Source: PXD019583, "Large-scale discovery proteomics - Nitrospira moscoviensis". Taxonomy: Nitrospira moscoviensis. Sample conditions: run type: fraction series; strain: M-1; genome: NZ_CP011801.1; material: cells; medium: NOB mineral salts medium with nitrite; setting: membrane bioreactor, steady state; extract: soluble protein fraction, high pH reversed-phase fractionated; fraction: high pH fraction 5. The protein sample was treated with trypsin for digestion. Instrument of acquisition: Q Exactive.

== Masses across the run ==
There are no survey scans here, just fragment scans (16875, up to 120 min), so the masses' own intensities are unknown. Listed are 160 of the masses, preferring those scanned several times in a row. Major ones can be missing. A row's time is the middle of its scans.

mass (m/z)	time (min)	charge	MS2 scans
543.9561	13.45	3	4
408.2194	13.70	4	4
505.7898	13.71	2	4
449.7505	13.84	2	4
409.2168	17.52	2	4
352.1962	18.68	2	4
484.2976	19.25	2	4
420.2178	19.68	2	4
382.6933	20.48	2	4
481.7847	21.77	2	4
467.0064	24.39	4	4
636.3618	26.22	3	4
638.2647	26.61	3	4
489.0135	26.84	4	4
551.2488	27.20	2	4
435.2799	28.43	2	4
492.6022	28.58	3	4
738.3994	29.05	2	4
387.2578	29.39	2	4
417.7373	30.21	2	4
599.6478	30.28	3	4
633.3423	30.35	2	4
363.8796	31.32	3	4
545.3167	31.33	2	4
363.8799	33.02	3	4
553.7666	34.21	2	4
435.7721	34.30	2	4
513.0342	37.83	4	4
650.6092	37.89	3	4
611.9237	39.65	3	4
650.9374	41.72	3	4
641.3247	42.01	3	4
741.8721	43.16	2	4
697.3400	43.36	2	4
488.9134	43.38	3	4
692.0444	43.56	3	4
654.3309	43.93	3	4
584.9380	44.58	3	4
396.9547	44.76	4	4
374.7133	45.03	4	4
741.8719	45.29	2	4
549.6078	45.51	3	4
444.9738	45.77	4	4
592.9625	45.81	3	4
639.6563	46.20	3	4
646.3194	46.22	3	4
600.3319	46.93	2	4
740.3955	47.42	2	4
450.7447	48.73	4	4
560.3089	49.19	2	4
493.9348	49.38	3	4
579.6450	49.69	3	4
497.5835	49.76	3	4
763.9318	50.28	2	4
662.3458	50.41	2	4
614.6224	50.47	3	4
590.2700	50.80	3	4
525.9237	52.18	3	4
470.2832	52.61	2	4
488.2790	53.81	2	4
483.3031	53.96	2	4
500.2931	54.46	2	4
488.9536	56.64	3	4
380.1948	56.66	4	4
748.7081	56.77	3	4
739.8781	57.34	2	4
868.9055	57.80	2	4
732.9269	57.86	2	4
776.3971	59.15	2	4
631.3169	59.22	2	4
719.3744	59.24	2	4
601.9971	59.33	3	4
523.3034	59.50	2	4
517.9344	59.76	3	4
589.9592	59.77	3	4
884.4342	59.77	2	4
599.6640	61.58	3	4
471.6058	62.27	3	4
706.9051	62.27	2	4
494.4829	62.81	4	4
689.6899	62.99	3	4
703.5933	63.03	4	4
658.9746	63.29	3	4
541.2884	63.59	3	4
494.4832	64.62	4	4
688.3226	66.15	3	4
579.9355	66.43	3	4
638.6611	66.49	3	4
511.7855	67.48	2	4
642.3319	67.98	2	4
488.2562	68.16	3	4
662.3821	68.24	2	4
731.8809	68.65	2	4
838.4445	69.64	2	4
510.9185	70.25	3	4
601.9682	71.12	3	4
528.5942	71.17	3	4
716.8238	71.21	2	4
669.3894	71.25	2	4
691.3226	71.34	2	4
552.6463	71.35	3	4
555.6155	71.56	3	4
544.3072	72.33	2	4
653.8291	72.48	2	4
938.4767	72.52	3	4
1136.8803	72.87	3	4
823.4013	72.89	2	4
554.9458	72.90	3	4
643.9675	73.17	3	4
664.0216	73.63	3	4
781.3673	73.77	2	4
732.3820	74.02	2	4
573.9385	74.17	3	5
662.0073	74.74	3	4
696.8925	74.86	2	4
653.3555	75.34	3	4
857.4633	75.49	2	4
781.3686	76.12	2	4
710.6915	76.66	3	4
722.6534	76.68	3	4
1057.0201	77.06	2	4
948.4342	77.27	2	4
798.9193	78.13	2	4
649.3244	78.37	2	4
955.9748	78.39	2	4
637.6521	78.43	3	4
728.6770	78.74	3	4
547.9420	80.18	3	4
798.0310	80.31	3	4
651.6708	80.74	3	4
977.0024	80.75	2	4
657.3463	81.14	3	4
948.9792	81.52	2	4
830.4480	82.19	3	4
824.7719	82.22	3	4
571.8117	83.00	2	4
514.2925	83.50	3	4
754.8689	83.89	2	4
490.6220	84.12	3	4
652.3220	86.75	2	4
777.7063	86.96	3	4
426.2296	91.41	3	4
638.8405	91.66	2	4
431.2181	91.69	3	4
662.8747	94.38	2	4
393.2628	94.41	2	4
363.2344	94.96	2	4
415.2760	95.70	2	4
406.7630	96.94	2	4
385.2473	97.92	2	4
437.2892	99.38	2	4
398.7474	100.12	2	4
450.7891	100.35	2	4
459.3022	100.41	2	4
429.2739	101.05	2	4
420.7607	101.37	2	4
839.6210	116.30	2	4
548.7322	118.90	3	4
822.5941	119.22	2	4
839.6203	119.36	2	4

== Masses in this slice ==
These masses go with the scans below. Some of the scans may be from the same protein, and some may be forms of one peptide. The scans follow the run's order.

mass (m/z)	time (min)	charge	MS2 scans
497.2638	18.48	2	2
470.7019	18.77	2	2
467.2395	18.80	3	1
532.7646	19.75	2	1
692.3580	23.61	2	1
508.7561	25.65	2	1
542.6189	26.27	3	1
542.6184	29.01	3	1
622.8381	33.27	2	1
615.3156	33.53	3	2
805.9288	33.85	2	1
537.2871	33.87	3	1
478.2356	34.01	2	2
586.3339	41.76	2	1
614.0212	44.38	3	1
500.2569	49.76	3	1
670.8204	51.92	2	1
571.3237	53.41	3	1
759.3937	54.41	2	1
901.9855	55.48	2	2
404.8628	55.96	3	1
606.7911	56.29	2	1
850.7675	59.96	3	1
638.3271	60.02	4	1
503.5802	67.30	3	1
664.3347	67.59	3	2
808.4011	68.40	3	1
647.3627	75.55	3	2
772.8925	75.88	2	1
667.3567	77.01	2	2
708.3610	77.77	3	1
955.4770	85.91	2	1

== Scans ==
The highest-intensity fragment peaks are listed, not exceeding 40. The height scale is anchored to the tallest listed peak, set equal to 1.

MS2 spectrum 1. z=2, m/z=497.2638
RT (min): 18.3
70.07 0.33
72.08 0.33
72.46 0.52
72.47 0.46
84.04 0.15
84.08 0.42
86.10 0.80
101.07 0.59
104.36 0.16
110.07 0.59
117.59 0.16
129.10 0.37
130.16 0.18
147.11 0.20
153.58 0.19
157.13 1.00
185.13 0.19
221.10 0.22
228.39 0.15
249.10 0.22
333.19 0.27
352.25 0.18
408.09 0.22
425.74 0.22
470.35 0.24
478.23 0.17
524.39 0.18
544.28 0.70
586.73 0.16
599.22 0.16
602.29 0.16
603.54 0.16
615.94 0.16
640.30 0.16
Sequences that fit:
* ALQHPNWK | 95%
Protein: 1-deoxy-D-xylulose 5-phosphate reductoisomerase (dxr, A0A0K2GA35)
Explained peaks: a2 (157.13) | L/I immonium (86.10) | y4 (544.28) | Q immonium (101.07) | H immonium (110.07) | K-NH3 immonium (84.08) | y1-H2O (129.10) | P immonium (70.07) | y2 (333.19) | y1 (147.11) | b2 (185.13) | Q-NH3 immonium (84.04)

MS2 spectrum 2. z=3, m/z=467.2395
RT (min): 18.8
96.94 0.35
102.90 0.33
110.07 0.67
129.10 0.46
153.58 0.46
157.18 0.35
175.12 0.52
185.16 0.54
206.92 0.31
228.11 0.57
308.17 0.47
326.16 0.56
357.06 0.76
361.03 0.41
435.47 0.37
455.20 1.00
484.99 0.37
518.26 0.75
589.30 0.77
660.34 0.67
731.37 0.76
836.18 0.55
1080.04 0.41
Sequences that fit:
* HAVM[+15.9949]LTAAASQQR | 99%
Protein: Putative ATPase, AAA family (NITMOv2_0800, A0A0K2G8G9)
Explained peaks: b4 (455.20) | y5 (589.30) | y7 (731.37) | y4 (518.26) | H immonium (110.07) | y6 (660.34) | b4^2+ (228.11) | b6-H2O^2+ (326.16) | y1 (175.12) | b3 (308.17)

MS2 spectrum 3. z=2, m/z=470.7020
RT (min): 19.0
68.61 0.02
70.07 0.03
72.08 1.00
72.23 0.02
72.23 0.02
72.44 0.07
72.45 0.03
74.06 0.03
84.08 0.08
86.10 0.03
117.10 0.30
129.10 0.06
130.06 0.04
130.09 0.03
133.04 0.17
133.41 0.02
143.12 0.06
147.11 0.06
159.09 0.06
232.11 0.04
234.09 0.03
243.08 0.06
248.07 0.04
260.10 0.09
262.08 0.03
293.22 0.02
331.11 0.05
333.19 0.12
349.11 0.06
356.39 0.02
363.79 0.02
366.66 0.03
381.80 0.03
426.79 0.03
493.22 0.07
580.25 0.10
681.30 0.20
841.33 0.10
Sequences that fit:
* VC[+57.0215]TSC[+57.0215]WK | 99%
Protein: Putative Fe(2+)-trafficking protein YggX (NITMOv2_1765, A0A0K2GB59)
Explained peaks: V immonium (72.08) | y5 (681.30) | C(cam) immonium (133.04) | y2 (333.19) | y6 (841.33) | y4 (580.25) | b2 (260.10) | K-NH3 immonium (84.08) | y3 (493.22) | y1 (147.11) | W immonium (159.09) | y1-H2O (129.10) | int(C[+57.0215]TS) (349.11) | int(C[+57.0215]TS-H2O) (331.11) | int(SC[+57.0215]) (248.07) | a2 (232.11) | int(C[+57.0215]T) (262.08) | T immonium (74.06) | int(C[+57.0215]T-CO) (234.09) | y1-NH3 (130.09)

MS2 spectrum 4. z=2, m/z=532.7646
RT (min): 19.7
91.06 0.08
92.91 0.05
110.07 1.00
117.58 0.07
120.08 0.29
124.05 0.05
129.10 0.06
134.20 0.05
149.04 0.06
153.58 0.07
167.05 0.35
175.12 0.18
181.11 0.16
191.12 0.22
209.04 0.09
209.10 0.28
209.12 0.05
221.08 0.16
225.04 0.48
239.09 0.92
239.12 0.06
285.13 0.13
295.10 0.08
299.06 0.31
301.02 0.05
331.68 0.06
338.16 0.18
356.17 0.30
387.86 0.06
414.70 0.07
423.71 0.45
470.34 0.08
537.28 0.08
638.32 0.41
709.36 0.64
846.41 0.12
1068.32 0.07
Sequences that fit:
* AFHATQSFR | 99%
Protein: Orotate phosphoribosyltransferase (pyrE, A0A0K2G6V4)
Explained peaks: H immonium (110.07) | y6 (709.36) | y7^2+ (423.71) | y5 (638.32) | b3 (356.17) | F immonium (120.08) | int(HA) (209.10) | a2 (191.12) | b3-H2O (338.16) | y1 (175.12) | int(HA-CO) (181.11) | int(FH) (285.13) | y7 (846.41) | y4 (537.28) | y7-H2O^2+ (414.70)

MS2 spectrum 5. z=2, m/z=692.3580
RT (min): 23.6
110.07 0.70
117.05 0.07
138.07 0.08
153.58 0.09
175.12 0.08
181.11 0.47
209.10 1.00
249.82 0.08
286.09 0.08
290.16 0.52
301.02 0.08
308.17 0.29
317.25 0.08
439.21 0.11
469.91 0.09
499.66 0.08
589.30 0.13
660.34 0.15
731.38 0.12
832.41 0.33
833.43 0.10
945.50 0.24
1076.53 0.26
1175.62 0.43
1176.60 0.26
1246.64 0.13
Against scan 2, the neutral mass is about 16.00 Da lighter. Shared peaks include that scan's b3, y1, y5, y6 and y7. Shifted by that mass: scan 2's b4 to 439.21.
Sequences that fit:
* HAVMLTAAASQQR | 99%
Protein: Putative ATPase, AAA family (NITMOv2_0800, A0A0K2G8G9)
Explained peaks: b2 (209.10) | H immonium (110.07) | b3-H2O (290.16) | a2 (181.11) | y11 (1175.62) | y8 (832.41) | b3 (308.17) | y10 (1076.53) | y9 (945.50) | y6 (660.34) | y12 (1246.64) | y5 (589.30) | y7 (731.38) | b4 (439.21) | y1 (175.12)

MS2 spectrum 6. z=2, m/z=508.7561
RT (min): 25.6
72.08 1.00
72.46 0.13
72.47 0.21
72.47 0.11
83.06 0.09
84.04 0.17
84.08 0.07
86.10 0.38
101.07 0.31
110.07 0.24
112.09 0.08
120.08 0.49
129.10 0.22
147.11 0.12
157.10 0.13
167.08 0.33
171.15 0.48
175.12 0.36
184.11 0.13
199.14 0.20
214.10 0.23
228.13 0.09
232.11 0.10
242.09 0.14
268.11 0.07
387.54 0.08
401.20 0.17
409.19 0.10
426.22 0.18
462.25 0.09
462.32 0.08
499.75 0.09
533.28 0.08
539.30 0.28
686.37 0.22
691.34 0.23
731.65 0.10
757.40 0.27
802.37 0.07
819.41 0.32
Sequences that fit:
* QMAFLNHR | 99%
Protein: Putative Ubiquinone/menaquinone biosynthesis methyltransferase UbiE (NITMOv2_4119, A0A0K2GHU6)
Explained peaks: F immonium (120.08) | L/I immonium (86.10) | y1 (175.12) | a1 (101.07) | y4 (539.30) | y6 (757.40) | H immonium (110.07) | y5 (686.37) | y3 (426.22) | Q-NH3 immonium (84.04) | b2-H2O (242.09) | y3-NH3 (409.19) | a2 (232.11) | precursor-H2O^2+ (499.75) | R-NH3 immonium (112.09)

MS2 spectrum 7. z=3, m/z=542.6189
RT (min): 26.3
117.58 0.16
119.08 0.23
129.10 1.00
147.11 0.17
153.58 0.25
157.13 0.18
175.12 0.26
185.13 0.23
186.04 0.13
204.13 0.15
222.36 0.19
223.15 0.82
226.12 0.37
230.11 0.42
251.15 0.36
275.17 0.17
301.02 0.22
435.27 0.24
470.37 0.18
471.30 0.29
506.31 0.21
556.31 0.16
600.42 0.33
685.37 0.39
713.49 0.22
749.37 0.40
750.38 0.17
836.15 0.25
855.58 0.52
Sequences that fit:
* HIALANKEPMVM[+15.9949]AGK | 50%
* HIALANKEPM[+15.9949]VMAGK | 50%
Same sequence; the site is what is uncertain.
Protein: 1-deoxy-D-xylulose 5-phosphate reductoisomerase (dxr, A0A0K2GA35)
Explained peaks (best match): y1-H2O (129.10) | a2 (223.15) | y7 (749.37) | y7-CH4SO (685.37) | b2 (251.15) | b4 (435.27) | b5 (506.31) | y3 (275.17) | y1 (147.11) | y2 (204.13)

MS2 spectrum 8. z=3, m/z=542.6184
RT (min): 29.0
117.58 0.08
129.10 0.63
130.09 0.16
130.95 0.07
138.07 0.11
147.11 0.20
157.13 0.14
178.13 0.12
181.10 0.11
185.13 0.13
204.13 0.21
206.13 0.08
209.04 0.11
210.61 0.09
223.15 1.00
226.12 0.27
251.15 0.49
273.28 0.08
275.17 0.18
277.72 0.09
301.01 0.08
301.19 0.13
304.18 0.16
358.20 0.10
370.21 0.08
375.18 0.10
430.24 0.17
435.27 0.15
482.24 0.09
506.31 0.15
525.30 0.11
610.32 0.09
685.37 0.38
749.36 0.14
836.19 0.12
Sequences that fit:
* HIALANKEPM[+15.9949]VMAGK | 55%
* HIALANKEPMVM[+15.9949]AGK | 45%
Same sequence; the site is what is uncertain.
Protein: 1-deoxy-D-xylulose 5-phosphate reductoisomerase (dxr, A0A0K2GA35)
Explained peaks (best match): a2 (223.15) | y1-H2O (129.10) | b2 (251.15) | y7-CH4SO (685.37) | y2 (204.13) | y1 (147.11) | y3 (275.17) | b8-H2O^2+ (430.24) | y1-NH3 (130.09) | b3-H2O (304.18) | b4 (435.27) | b5 (506.31) | y7 (749.36) | int(IA-CO) (157.13) | int(IA) (185.13) | y7^2+ (375.18) | int(ALAN) (370.21)

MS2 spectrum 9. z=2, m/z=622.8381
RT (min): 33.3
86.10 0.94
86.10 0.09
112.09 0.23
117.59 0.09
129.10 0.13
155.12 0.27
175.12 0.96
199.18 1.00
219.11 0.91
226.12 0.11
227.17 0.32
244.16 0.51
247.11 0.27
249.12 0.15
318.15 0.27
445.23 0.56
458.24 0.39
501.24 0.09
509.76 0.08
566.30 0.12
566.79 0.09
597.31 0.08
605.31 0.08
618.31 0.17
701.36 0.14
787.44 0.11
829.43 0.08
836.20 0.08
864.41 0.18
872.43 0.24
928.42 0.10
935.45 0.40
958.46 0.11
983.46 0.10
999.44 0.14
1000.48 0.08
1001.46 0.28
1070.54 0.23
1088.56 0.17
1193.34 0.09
Sequences that fit:
* LIEGAFRPGER | 99%
Protein: Orotate phosphoribosyltransferase (pyrE, A0A0K2G6V4)
Explained peaks: a2 (199.18) | y1 (175.12) | L/I immonium (86.10) | y8^2+ (445.23) | y4 (458.24) | b2 (227.17) | y9-NH3 (1001.46) | y8-NH3 (872.43) | b10 (1070.54) | R-NH3 immonium (112.09) | y10^2+ (566.30) | b7 (787.44) | y9-NH3^2+ (501.24) | y5-NH3 (597.31) | y9-H2O (1000.48) | y9^2+ (509.76)

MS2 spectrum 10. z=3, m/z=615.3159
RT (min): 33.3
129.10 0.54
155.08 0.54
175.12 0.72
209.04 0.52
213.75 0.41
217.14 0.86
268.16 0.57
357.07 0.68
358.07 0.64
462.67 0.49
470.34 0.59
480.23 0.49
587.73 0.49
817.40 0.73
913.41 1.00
Sequences that fit:
* LPGLAITHQTGEADHQR | 90%
Protein: UDP-N-acetylglucosamine--N-acetylmuramyl-(pentapeptide) pyrophosphoryl-undecaprenol N-acetylglucosamine transferase (murG, A0A0K2G7X5)
Explained peaks: y8 (913.41) | y15^2+ (817.40) | y1 (175.12) | b3 (268.16)

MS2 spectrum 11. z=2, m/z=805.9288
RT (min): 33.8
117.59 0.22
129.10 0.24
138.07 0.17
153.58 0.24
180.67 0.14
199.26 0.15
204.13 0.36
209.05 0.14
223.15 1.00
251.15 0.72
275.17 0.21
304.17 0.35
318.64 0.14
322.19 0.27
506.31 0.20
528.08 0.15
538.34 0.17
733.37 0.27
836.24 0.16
Sequences that fit:
* HIALANKEPMVMAGK with an M+1 precursor | 90%
Protein: 1-deoxy-D-xylulose 5-phosphate reductoisomerase (dxr, A0A0K2GA35)
Explained peaks: a2 (223.15) | b2 (251.15) | y2 (204.13) | b3-H2O (304.17) | y7 (733.37) | b3 (322.19) | y1-H2O (129.10) | y3 (275.17) | b5 (506.31)

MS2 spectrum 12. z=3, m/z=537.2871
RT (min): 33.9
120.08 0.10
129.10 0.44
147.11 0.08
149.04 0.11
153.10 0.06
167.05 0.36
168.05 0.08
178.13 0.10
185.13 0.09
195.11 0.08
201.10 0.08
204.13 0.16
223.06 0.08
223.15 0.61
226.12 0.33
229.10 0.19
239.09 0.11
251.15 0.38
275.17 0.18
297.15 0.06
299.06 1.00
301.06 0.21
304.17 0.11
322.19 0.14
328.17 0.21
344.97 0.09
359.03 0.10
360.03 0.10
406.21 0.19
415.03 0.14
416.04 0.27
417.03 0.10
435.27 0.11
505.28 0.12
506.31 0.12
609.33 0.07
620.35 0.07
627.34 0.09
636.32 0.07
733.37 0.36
Sequences that fit:
* HIALANKEPMVMAGK | 99%
Protein: 1-deoxy-D-xylulose 5-phosphate reductoisomerase (dxr, A0A0K2GA35)
Explained peaks: a2 (223.15) | y1-H2O (129.10) | b2 (251.15) | y7 (733.37) | int(PMV) (328.17) | y4 (406.21) | y3 (275.17) | y2 (204.13) | b3 (322.19) | y5 (505.28) | b5 (506.31) | b3-H2O (304.17) | b4 (435.27) | y1 (147.11) | y6 (636.32) | b6 (620.35)

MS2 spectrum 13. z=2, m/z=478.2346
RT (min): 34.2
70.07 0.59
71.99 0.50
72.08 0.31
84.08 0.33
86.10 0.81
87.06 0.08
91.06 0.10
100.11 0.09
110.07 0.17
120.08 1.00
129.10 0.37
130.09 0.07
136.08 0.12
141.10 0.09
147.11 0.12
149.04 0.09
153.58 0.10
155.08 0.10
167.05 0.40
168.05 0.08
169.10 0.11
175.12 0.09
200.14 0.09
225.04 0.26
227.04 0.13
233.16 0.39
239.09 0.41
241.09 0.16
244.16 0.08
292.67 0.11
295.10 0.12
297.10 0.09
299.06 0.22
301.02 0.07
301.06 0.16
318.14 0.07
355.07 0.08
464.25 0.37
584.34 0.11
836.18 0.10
Sequences that fit: not identified

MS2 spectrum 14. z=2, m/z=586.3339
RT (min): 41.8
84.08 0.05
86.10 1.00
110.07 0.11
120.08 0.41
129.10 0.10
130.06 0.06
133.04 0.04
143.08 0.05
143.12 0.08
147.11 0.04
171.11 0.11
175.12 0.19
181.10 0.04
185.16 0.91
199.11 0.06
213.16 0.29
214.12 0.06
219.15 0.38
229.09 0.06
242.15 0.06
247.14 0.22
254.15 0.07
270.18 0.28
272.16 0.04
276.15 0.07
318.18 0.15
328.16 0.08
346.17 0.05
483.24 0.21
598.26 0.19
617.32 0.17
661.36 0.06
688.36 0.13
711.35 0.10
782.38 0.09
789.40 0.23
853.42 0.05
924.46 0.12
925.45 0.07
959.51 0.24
Sequences that fit:
* VIGLTAGGNIEK | 99%
Protein: 1-deoxy-D-xylulose 5-phosphate reductoisomerase (dxr, A0A0K2GA35)
Explained peaks: L/I immonium (86.10) | a2 (185.16) | b2 (213.16) | b3 (270.18) | y10 (959.51) | y8 (789.40) | y6 (617.32) | y7 (688.36) | int(IG) (171.11) | y1-H2O (129.10) | int(IG-CO) (143.12) | int(GLT-H2O) (254.15) | y2 (276.15) | int(GGN) (229.09) | K-NH3 immonium (84.08) | y1 (147.11) | int(GLT) (272.16)

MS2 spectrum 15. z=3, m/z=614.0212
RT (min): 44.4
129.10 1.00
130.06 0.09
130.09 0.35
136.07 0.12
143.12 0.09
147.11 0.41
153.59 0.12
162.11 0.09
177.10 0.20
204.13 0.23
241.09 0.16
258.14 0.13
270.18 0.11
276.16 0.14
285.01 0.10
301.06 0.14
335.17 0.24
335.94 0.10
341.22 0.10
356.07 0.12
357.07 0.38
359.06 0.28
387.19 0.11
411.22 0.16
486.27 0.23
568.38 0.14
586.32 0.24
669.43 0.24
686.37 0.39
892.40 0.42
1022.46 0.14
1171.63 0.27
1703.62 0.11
Sequences that fit:
* KGLVAVTPPYKPALEEK | 90%
Protein: Glutathionylspermidine synthase pre-ATP-grasp-like domain-containing protein (NITMOv2_4077, A0A0K2GHR0)
Explained peaks: y1-H2O (129.10) | y1 (147.11) | y6 (686.37) | y1-NH3 (130.09) | y10 (1171.63) | y10^2+ (586.32) | y6-NH3^2+ (335.17) | b7 (669.43) | int(PPYK) (486.27) | int(PALE) (411.22) | b6 (568.38) | y2 (276.16) | y2-H2O (258.14) | Y immonium (136.07) | y3-H2O (387.19) | int(GLV) (270.18) | int(GLVA) (341.22)

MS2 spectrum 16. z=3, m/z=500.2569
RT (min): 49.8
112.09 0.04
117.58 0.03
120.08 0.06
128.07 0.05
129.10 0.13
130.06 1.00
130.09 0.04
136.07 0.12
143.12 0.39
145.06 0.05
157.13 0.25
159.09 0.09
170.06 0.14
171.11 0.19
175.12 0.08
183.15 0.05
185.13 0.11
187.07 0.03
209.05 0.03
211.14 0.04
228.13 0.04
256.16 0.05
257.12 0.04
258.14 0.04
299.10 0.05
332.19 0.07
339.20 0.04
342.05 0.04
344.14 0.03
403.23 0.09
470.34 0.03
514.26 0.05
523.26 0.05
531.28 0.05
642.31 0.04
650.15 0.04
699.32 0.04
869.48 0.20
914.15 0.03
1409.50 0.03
Sequences that fit:
* AVGSWEPLQQAGQK | 90%
Protein: Glutathionylspermidine synthase pre-ATP-grasp-like domain-containing protein (NITMOv2_4077, A0A0K2GHR0)
Explained peaks: a2 (143.12) | y8 (869.48) | b2 (171.11) | y1-H2O (129.10) | W immonium (159.09) | y4 (403.23) | y3 (332.19) | y5-NH3 (514.26) | y5 (531.28) | y6-NH3 (642.31) | int(QAG) (257.12) | y1-NH3 (130.09) | b3 (228.13) | y2-NH3 (258.14) | int(PLQ) (339.20)

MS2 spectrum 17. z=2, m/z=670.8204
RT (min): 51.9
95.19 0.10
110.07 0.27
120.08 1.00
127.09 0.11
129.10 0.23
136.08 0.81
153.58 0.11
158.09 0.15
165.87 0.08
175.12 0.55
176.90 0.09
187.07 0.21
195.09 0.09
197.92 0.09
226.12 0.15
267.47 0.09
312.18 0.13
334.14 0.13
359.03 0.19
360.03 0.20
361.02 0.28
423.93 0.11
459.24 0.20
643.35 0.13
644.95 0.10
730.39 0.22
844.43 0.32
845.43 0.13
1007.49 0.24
Sequences that fit:
* EGFYNGTIFHR | 99%
Protein: Peptidyl-prolyl cis-trans isomerase (ppiA, A0A0K2G8B9)
Explained peaks: F immonium (120.08) | Y immonium (136.08) | y1 (175.12) | y7 (844.43) | H immonium (110.07) | y8 (1007.49) | y6 (730.39) | b2 (187.07) | y3 (459.24) | y1-NH3 (158.09) | y2 (312.18) | b3 (334.14)

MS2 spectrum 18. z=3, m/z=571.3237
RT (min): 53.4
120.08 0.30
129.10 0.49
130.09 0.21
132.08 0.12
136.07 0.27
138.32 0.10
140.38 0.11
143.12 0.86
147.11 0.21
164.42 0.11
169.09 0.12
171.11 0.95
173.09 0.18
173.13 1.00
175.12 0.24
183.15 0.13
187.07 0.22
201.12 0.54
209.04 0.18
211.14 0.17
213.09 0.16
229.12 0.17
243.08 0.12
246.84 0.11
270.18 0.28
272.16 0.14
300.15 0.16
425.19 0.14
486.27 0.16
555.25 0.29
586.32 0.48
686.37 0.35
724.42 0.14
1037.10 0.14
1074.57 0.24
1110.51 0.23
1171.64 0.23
Relative to scan 15, the neutral mass is about 128.09 Da lighter. The peaks in common include scan 15's y1, y6, y10 and y10^2+.
Sequences that fit:
* GLVAVTPPYKPALEEK | 90%
Protein: Glutathionylspermidine synthase pre-ATP-grasp-like domain-containing protein (NITMOv2_4077, A0A0K2GHR0)
Explained peaks: int(VT-CO) (173.13) | b2 (171.11) | a2 (143.12) | int(VT) (201.12) | y1-H2O (129.10) | y10^2+ (586.32) | y6 (686.37) | b3 (270.18) | Y immonium (136.07) | y9 (1074.57) | y10 (1171.64) | y1 (147.11) | y1-NH3 (130.09) | int(PA) (169.09)

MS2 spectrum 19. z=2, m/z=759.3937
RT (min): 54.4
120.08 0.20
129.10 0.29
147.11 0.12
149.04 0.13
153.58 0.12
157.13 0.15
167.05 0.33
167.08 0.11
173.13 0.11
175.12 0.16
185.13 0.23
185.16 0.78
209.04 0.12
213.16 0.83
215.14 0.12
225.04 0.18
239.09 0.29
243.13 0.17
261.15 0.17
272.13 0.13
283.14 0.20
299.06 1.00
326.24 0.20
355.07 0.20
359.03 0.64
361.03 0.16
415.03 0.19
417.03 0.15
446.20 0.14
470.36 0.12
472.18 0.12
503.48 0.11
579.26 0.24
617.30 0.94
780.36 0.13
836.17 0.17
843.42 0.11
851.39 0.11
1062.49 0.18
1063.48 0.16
Sequences that fit:
* VILEPNAYPGMANK with an M+1 precursor | 99%
Protein: UDP-N-acetylglucosamine--N-acetylmuramyl-(pentapeptide) pyrophosphoryl-undecaprenol N-acetylglucosamine transferase (murG, A0A0K2G7X5)
Explained peaks: y6 (617.30) | b2 (213.16) | a2 (185.16) | y1-H2O (129.10) | b3 (326.24) | int(PNA) (283.14) | y10 (1062.49) | y2 (261.15) | y4-NH3 (446.20) | y7 (780.36) | y1 (147.11) | y8 (851.39)

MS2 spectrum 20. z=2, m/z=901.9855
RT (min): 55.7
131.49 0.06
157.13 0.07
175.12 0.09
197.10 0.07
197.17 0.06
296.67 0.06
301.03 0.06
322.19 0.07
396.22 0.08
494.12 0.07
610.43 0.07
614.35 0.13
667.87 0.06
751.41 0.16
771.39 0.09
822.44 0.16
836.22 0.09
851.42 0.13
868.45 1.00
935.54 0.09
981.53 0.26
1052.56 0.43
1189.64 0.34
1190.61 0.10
Sequences that fit:
* ALTTNLHALPPLEQER | 90%
Protein: Uncharacterized protein (NITMOv2_0428, A0A0K2G7L1)
Explained peaks: y7 (868.45) | y9 (1052.56) | y10 (1189.64) | y8 (981.53) | b8 (822.44) | b7 (751.41) | y7-NH3 (851.42) | b6 (614.35) | y1 (175.12) | y6 (771.39) | b9 (935.54) | a2 (157.13) | int(LHA) (322.19)

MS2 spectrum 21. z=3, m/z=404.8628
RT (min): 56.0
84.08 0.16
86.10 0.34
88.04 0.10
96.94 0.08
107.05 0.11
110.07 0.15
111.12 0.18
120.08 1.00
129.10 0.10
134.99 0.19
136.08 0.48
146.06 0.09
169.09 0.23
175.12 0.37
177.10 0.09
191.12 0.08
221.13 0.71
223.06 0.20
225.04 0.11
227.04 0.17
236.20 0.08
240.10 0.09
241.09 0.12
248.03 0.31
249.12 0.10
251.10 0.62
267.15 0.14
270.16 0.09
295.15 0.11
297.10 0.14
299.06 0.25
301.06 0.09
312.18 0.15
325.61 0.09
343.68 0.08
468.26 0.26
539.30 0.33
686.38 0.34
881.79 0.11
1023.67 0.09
Sequences that fit:
* DYTFFAGVHR | 99%
Protein: Iron(III) dicitrate transport protein FecA (fecA, A0A0K2G9R9)
Explained peaks: F immonium (120.08) | int(TF-CO) (221.13) | a2 (251.10) | Y immonium (136.08) | y1 (175.12) | y6 (686.38) | y5 (539.30) | y4 (468.26) | H immonium (110.07) | y2 (312.18) | y2-NH3 (295.15) | a1 (88.04) | int(TF) (249.12) | y5^2+ (270.16) | y6^2+ (343.68)

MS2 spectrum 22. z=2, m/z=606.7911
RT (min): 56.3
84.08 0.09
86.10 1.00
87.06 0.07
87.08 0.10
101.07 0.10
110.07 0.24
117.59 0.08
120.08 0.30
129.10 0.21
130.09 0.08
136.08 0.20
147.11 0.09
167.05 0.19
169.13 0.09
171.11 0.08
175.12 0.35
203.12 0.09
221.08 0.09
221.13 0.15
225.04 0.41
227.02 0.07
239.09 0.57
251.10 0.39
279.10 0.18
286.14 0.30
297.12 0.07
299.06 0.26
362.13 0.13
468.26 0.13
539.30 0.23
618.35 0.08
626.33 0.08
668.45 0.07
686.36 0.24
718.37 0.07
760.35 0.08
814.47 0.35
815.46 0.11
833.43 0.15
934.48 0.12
The same neutral mass as scan 21, in a different charge state and at about the same time. Shared peaks include that scan's y1, y4, y5 and y6.
Sequences that fit:
* DYTFFAGVHR | 99%
Protein: Iron(III) dicitrate transport protein FecA (fecA, A0A0K2G9R9)
Explained peaks: a2 (251.10) | y1 (175.12) | F immonium (120.08) | y6 (686.36) | H immonium (110.07) | y5 (539.30) | Y immonium (136.08) | b2 (279.10) | y7 (833.43) | b3-H2O (362.13) | y4 (468.26) | y8 (934.48)

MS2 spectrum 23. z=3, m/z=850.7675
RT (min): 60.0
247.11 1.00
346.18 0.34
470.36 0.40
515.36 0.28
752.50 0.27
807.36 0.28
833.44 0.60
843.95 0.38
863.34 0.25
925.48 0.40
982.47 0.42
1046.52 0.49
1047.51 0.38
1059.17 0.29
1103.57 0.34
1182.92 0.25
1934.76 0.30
Sequences that fit:
* VM[+15.9949]VINEYQVNLGDESGRDLVRK | 60%
Protein: Putative Fe(2+)-trafficking protein YggX (NITMOv2_1765, A0A0K2GB59), if the peptide is right
Explained peaks: b2 (247.11) | y18^2+ (1046.52) | b3 (346.18) | y4 (515.36)

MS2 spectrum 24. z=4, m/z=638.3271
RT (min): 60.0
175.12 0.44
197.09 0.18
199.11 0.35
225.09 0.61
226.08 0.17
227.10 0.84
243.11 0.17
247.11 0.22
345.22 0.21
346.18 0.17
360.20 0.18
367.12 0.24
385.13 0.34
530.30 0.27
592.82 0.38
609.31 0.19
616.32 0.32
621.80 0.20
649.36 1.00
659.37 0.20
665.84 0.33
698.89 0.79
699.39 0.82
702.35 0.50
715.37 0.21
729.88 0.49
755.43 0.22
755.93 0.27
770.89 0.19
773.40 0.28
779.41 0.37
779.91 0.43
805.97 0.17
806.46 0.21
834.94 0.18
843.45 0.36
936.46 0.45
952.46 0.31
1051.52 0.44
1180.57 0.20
Sequences that fit:
* VM[+15.9949]VINEYQVNLGDESGRDLVRK | 90%
Protein: Putative Fe(2+)-trafficking protein YggX (NITMOv2_1765, A0A0K2GB59)
Explained peaks: b6 (702.35) | y13^2+ (729.88) | y14^2+ isotope (779.91) | y14^2+ (779.41) | y15^2+ (843.45) | y11^2+ (616.32) | b17-NH3^2+ (952.46) | y9^2+ (530.30) | b2 (247.11) | y14-NH3^2+ (770.89) | int(M[+15.9949]VI) (360.20) | y15-NH3^2+ (834.94) | b3 (346.18)

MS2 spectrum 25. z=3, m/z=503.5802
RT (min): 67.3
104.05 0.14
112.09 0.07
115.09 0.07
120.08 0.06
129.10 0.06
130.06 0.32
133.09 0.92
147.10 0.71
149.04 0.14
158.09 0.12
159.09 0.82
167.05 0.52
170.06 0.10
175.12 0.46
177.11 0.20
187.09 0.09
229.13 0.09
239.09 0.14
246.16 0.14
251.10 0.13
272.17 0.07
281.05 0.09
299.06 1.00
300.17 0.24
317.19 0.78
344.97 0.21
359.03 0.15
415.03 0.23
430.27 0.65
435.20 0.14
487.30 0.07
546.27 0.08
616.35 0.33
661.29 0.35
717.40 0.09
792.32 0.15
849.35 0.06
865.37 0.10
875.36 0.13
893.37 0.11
Sequences that fit:
* DYRPEMTWLAAR | 99%
Protein: Glutathionylspermidine synthase pre-ATP-grasp-like domain-containing protein (NITMOv2_4077, A0A0K2GHR0)
Explained peaks: W immonium (159.09) | y3 (317.19) | y4 (430.27) | y1 (175.12) | b5 (661.29) | y5 (616.35) | y3-NH3 (300.17) | b6 (792.32) | y2 (246.16) | M immonium (104.05) | b3 (435.20) | a2 (251.10) | b7-H2O (875.36) | y1-NH3 (158.09) | b7 (893.37) | y2-NH3 (229.13) | y6 (717.40) | int(YRPE) (546.27) | R-NH3 immonium (112.09)

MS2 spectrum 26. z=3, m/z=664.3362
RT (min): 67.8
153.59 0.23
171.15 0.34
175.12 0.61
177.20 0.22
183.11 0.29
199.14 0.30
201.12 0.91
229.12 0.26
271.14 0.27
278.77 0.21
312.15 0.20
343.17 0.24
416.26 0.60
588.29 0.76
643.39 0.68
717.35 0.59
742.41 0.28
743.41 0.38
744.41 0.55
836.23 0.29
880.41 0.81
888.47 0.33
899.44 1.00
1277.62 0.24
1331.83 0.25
Sequences that fit:
* RC[+57.0215]TGLPVDIVYGEDGIAR | 90%
Protein: 1-deoxy-D-xylulose 5-phosphate reductoisomerase (dxr, A0A0K2GA35)
Explained peaks: b8 (899.44) | int(DI-CO) (201.12) | y8 (880.41) | b5 (588.29) | y1 (175.12) | y4 (416.26) | y7 (717.35) | int(DI) (229.12) | b6^2+ (343.17) | int(PVD) (312.15)

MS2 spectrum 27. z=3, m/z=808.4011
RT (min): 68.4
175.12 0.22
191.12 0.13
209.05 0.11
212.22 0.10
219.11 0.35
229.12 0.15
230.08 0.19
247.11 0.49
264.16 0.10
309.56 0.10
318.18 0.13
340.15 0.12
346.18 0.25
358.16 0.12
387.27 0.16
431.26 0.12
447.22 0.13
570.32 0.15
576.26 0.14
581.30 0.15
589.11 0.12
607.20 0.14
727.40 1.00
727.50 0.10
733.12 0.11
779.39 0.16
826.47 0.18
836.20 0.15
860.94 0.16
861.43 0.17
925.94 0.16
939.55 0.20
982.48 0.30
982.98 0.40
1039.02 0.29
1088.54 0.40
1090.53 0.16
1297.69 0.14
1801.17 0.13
Sequences that fit:
* VM[+15.9949]VINEYQVNLGDESGRDLVR with an M+1 precursor | 90%
Protein: Putative Fe(2+)-trafficking protein YggX (NITMOv2_1765, A0A0K2GB59)
Explained peaks: b2 (247.11) | y19^2+ (1088.54) | y17^2+ isotope (982.98) | a2 (219.11) | y17^2+ (982.48) | y18^2+ (1039.02) | b3 (346.18) | y1 (175.12) | y3 (387.27) | y14^2+ (779.39) | y15^2+ (860.94) | a3 (318.18)

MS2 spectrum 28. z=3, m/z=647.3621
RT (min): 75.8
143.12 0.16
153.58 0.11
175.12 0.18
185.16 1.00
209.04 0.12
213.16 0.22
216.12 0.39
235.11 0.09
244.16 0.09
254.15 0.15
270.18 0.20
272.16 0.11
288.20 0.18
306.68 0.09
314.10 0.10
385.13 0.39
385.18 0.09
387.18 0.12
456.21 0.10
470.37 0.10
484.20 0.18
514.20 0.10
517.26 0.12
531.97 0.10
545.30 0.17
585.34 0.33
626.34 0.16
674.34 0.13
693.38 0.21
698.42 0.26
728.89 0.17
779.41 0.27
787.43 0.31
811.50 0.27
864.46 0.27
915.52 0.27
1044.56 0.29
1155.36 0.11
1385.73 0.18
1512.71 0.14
Compared with scan 14, this peptide measures about 768.41 Da heavier. The peaks in common include scan 14's b2 and b3. Shifted by that mass: that scan's y1 to 915.52 (y7 here), y2 to 1044.56 (y8 here), y6 to 1385.73 (y12 here).
Sequences that fit:
* VIGLTAGGNIEKLEEQIR | 99%
Protein: 1-deoxy-D-xylulose 5-phosphate reductoisomerase (dxr, A0A0K2GA35)
Explained peaks: a2 (185.16) | y6 (787.43) | y8 (1044.56) | y16^2+ (864.46) | y7 (915.52) | y14^2+ (779.41) | b2 (213.16) | y12^2+ (693.38) | b3 (270.18) | y12 (1385.73) | y2 (288.20) | y1 (175.12) | y4 (545.30) | y13^2+ (728.89) | int(GLT-H2O) (254.15) | y5 (674.34) | int(GLT) (272.16)

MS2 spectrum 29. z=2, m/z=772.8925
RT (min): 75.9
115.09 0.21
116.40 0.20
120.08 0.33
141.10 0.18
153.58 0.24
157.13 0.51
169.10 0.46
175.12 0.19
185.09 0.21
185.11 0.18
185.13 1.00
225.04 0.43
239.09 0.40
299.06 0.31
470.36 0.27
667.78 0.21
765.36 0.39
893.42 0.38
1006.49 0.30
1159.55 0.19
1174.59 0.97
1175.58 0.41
Sequences that fit:
* IAADPALQWEQFR | 99%
Protein: Uncharacterized protein (NITMOv2_0428, A0A0K2G7L1)
Explained peaks: b2 (185.13) | y9 (1174.59) | a2 (157.13) | int(PA) (169.10) | y5 (765.36) | y6 (893.42) | F immonium (120.08) | y7 (1006.49) | y1 (175.12) | int(PA-CO) (141.10)

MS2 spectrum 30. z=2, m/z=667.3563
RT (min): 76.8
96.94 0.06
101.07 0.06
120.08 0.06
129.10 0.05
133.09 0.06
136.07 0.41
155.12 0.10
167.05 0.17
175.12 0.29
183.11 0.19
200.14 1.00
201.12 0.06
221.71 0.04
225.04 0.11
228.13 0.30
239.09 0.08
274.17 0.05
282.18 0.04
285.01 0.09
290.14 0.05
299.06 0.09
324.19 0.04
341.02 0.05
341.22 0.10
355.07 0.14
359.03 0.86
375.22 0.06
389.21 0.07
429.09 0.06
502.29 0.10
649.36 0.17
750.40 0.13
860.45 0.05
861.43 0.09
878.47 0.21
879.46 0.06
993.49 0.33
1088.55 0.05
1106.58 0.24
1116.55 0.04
Sequences that fit:
* NLLDQTFIVDR | 99%
Protein: Iron(III) dicitrate transport protein FecA (fecA, A0A0K2G9R9)
Explained peaks: a2 (200.14) | y8 (993.49) | b2 (228.13) | y1 (175.12) | y9 (1106.58) | y7 (878.47) | y5 (649.36) | y6 (750.40) | b3 (341.22) | y4 (502.29) | y7-NH3 (861.43) | y3 (389.21) | F immonium (120.08) | Q immonium (101.07) | y2 (290.14) | y9-H2O (1088.55) | y7-H2O (860.45) | b3-NH3 (324.19)

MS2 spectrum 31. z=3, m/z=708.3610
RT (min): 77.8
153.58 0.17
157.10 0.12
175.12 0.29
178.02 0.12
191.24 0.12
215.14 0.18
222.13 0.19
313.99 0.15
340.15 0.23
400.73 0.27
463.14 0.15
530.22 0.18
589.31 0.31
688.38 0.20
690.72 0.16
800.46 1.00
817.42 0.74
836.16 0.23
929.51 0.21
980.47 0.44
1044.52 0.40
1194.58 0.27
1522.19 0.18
Sequences that fit:
* GRLFDVEYVDEPSQSLIR | 90%
Protein: Glutathionylspermidine synthase pre-ATP-grasp-like domain-containing protein (NITMOv2_4077, A0A0K2GHR0)
Explained peaks: y7 (800.46) | b7 (817.42) | b8 (980.47) | y9 (1044.52) | b5 (589.31) | y1 (175.12) | y7^2+ (400.73) | b10 (1194.58) | y8 (929.51) | b6 (688.38)

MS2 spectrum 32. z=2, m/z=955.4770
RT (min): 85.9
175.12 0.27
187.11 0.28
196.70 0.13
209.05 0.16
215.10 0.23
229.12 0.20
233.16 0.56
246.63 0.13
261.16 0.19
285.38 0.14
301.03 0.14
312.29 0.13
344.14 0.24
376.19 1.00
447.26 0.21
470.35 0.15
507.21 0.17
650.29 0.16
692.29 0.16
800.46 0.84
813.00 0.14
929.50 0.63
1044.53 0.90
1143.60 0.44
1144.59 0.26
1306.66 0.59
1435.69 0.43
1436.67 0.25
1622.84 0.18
Compared with scan 31, the neutral mass is about 213.12 Da lighter. Recurring here: that scan's y1, y7, y8 and y9. Shifted by that mass: scan 31's b5 to 376.19 (b3 here).
Sequences that fit:
* LFDVEYVDEPSQSLIR | 99%
Protein: Glutathionylspermidine synthase pre-ATP-grasp-like domain-containing protein (NITMOv2_4077, A0A0K2GHR0)
Explained peaks: b3 (376.19) | y9 (1044.53) | y7 (800.46) | y8 (929.50) | y11 (1306.66) | a2 (233.16) | y10 (1143.60) | y12 (1435.69) | int(DV-CO) (187.11) | y1 (175.12) | int(DVE) (344.14) | int(DV) (215.10) | int(VE) (229.12) | b2 (261.16) | int(DVEY) (507.21)

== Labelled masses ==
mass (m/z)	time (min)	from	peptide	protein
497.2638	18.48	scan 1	ALQHPNWK	dxr
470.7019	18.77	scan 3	VC[+57.0215]TSC[+57.0215]WK	Putative Fe(2+)-trafficking protein YggX (A0A0K2GB59)
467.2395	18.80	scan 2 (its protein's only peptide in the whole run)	HAVM[+15.9949]LTAAASQQR	Putative ATPase, AAA family (A0A0K2G8G9) (rests on one peptide)
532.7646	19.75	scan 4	AFHATQSFR	pyrE
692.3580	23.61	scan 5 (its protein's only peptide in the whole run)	HAVMLTAAASQQR	Putative ATPase, AAA family (A0A0K2G8G9) (rests on one peptide)
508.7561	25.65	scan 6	QMAFLNHR	Putative Ubiquinone/menaquinone biosynthesis methyltransferase UbiE (A0A0K2GHU6)
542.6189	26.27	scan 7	HIALANKEPMVM[+15.9949]AGK (site uncertain)	dxr
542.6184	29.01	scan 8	HIALANKEPM[+15.9949]VMAGK (site uncertain)	dxr
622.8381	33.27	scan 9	LIEGAFRPGER	pyrE
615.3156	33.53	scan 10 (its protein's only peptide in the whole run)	LPGLAITHQTGEADHQR	murG (rests on one peptide)
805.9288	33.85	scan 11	HIALANKEPMVMAGK with an M+1 precursor	dxr
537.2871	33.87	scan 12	HIALANKEPMVMAGK	dxr
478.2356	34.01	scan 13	unlabelled	-
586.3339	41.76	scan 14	VIGLTAGGNIEK	dxr
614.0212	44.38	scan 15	KGLVAVTPPYKPALEEK	Glutathionylspermidine synthase pre-ATP-grasp-like domain-containing protein (A0A0K2GHR0)
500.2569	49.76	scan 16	AVGSWEPLQQAGQK	Glutathionylspermidine synthase pre-ATP-grasp-like domain-containing protein (A0A0K2GHR0)
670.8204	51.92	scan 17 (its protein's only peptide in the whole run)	EGFYNGTIFHR	ppiA (rests on one peptide)
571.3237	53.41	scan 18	GLVAVTPPYKPALEEK	Glutathionylspermidine synthase pre-ATP-grasp-like domain-containing protein (A0A0K2GHR0)
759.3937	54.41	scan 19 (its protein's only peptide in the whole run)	VILEPNAYPGMANK with an M+1 precursor	murG (rests on one peptide)
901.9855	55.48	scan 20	ALTTNLHALPPLEQER	Uncharacterized protein (A0A0K2G7L1)
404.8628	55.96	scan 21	DYTFFAGVHR	fecA
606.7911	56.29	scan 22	DYTFFAGVHR	fecA
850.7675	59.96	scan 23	VM[+15.9949]VINEYQVNLGDESGRDLVRK (uncertain)	Putative Fe(2+)-trafficking protein YggX (A0A0K2GB59), if the peptide is right
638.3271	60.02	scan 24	VM[+15.9949]VINEYQVNLGDESGRDLVRK	Putative Fe(2+)-trafficking protein YggX (A0A0K2GB59)
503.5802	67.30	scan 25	DYRPEMTWLAAR	Glutathionylspermidine synthase pre-ATP-grasp-like domain-containing protein (A0A0K2GHR0)
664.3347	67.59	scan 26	RC[+57.0215]TGLPVDIVYGEDGIAR	dxr
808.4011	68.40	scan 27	VM[+15.9949]VINEYQVNLGDESGRDLVR with an M+1 precursor	Putative Fe(2+)-trafficking protein YggX (A0A0K2GB59)
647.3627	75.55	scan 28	VIGLTAGGNIEKLEEQIR	dxr
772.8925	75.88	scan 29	IAADPALQWEQFR	Uncharacterized protein (A0A0K2G7L1)
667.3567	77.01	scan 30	NLLDQTFIVDR	fecA
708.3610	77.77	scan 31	GRLFDVEYVDEPSQSLIR	Glutathionylspermidine synthase pre-ATP-grasp-like domain-containing protein (A0A0K2GHR0)
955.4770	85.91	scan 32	LFDVEYVDEPSQSLIR	Glutathionylspermidine synthase pre-ATP-grasp-like domain-containing protein (A0A0K2GHR0)

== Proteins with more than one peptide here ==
- Scans 1, 7, 8, 11, 12, 14, 26 and 28: 5 peptides of 1-deoxy-D-xylulose 5-phosphate reductoisomerase (dxr, A0A0K2GA35). These scans cover residues 30-47, 68-85, 117-131 and 194-201 of its 386 residues.
- Scans 3, 24 and 27: 3 peptides of Putative Fe(2+)-trafficking protein YggX (NITMOv2_1765, A0A0K2GB59). These scans cover residues 33-39 and 46-67 of its 93 residues. Scan 23 may belong here too.
- Scans 4 and 9: 2 peptides of Orotate phosphoribosyltransferase (pyrE, A0A0K2G6V4). These scans cover residues 8-16 and 110-120 of its 190 residues.
- Scans 10 and 19: 2 peptides of UDP-N-acetylglucosamine--N-acetylmuramyl-(pentapeptide) pyrophosphoryl-undecaprenol N-acetylglucosamine transferase (murG, A0A0K2G7X5). These scans cover residues 119-132 and 214-230 of its 375 residues.
- Scans 15, 16, 18, 25, 31 and 32: 6 peptides of Glutathionylspermidine synthase pre-ATP-grasp-like domain-containing protein (NITMOv2_4077, A0A0K2GHR0). These scans cover residues 209-220, 281-297, 354-367 and 423-440 of its 491 residues.
- Scans 20 and 29: 2 peptides of Uncharacterized protein (NITMOv2_0428, A0A0K2G7L1). These scans cover residues 45-73 of its 114 residues.
- Scans 21, 22 and 30: 2 peptides of Iron(III) dicitrate transport protein FecA (fecA, A0A0K2G9R9). These scans cover residues 549-558 and 780-790 of its 810 residues.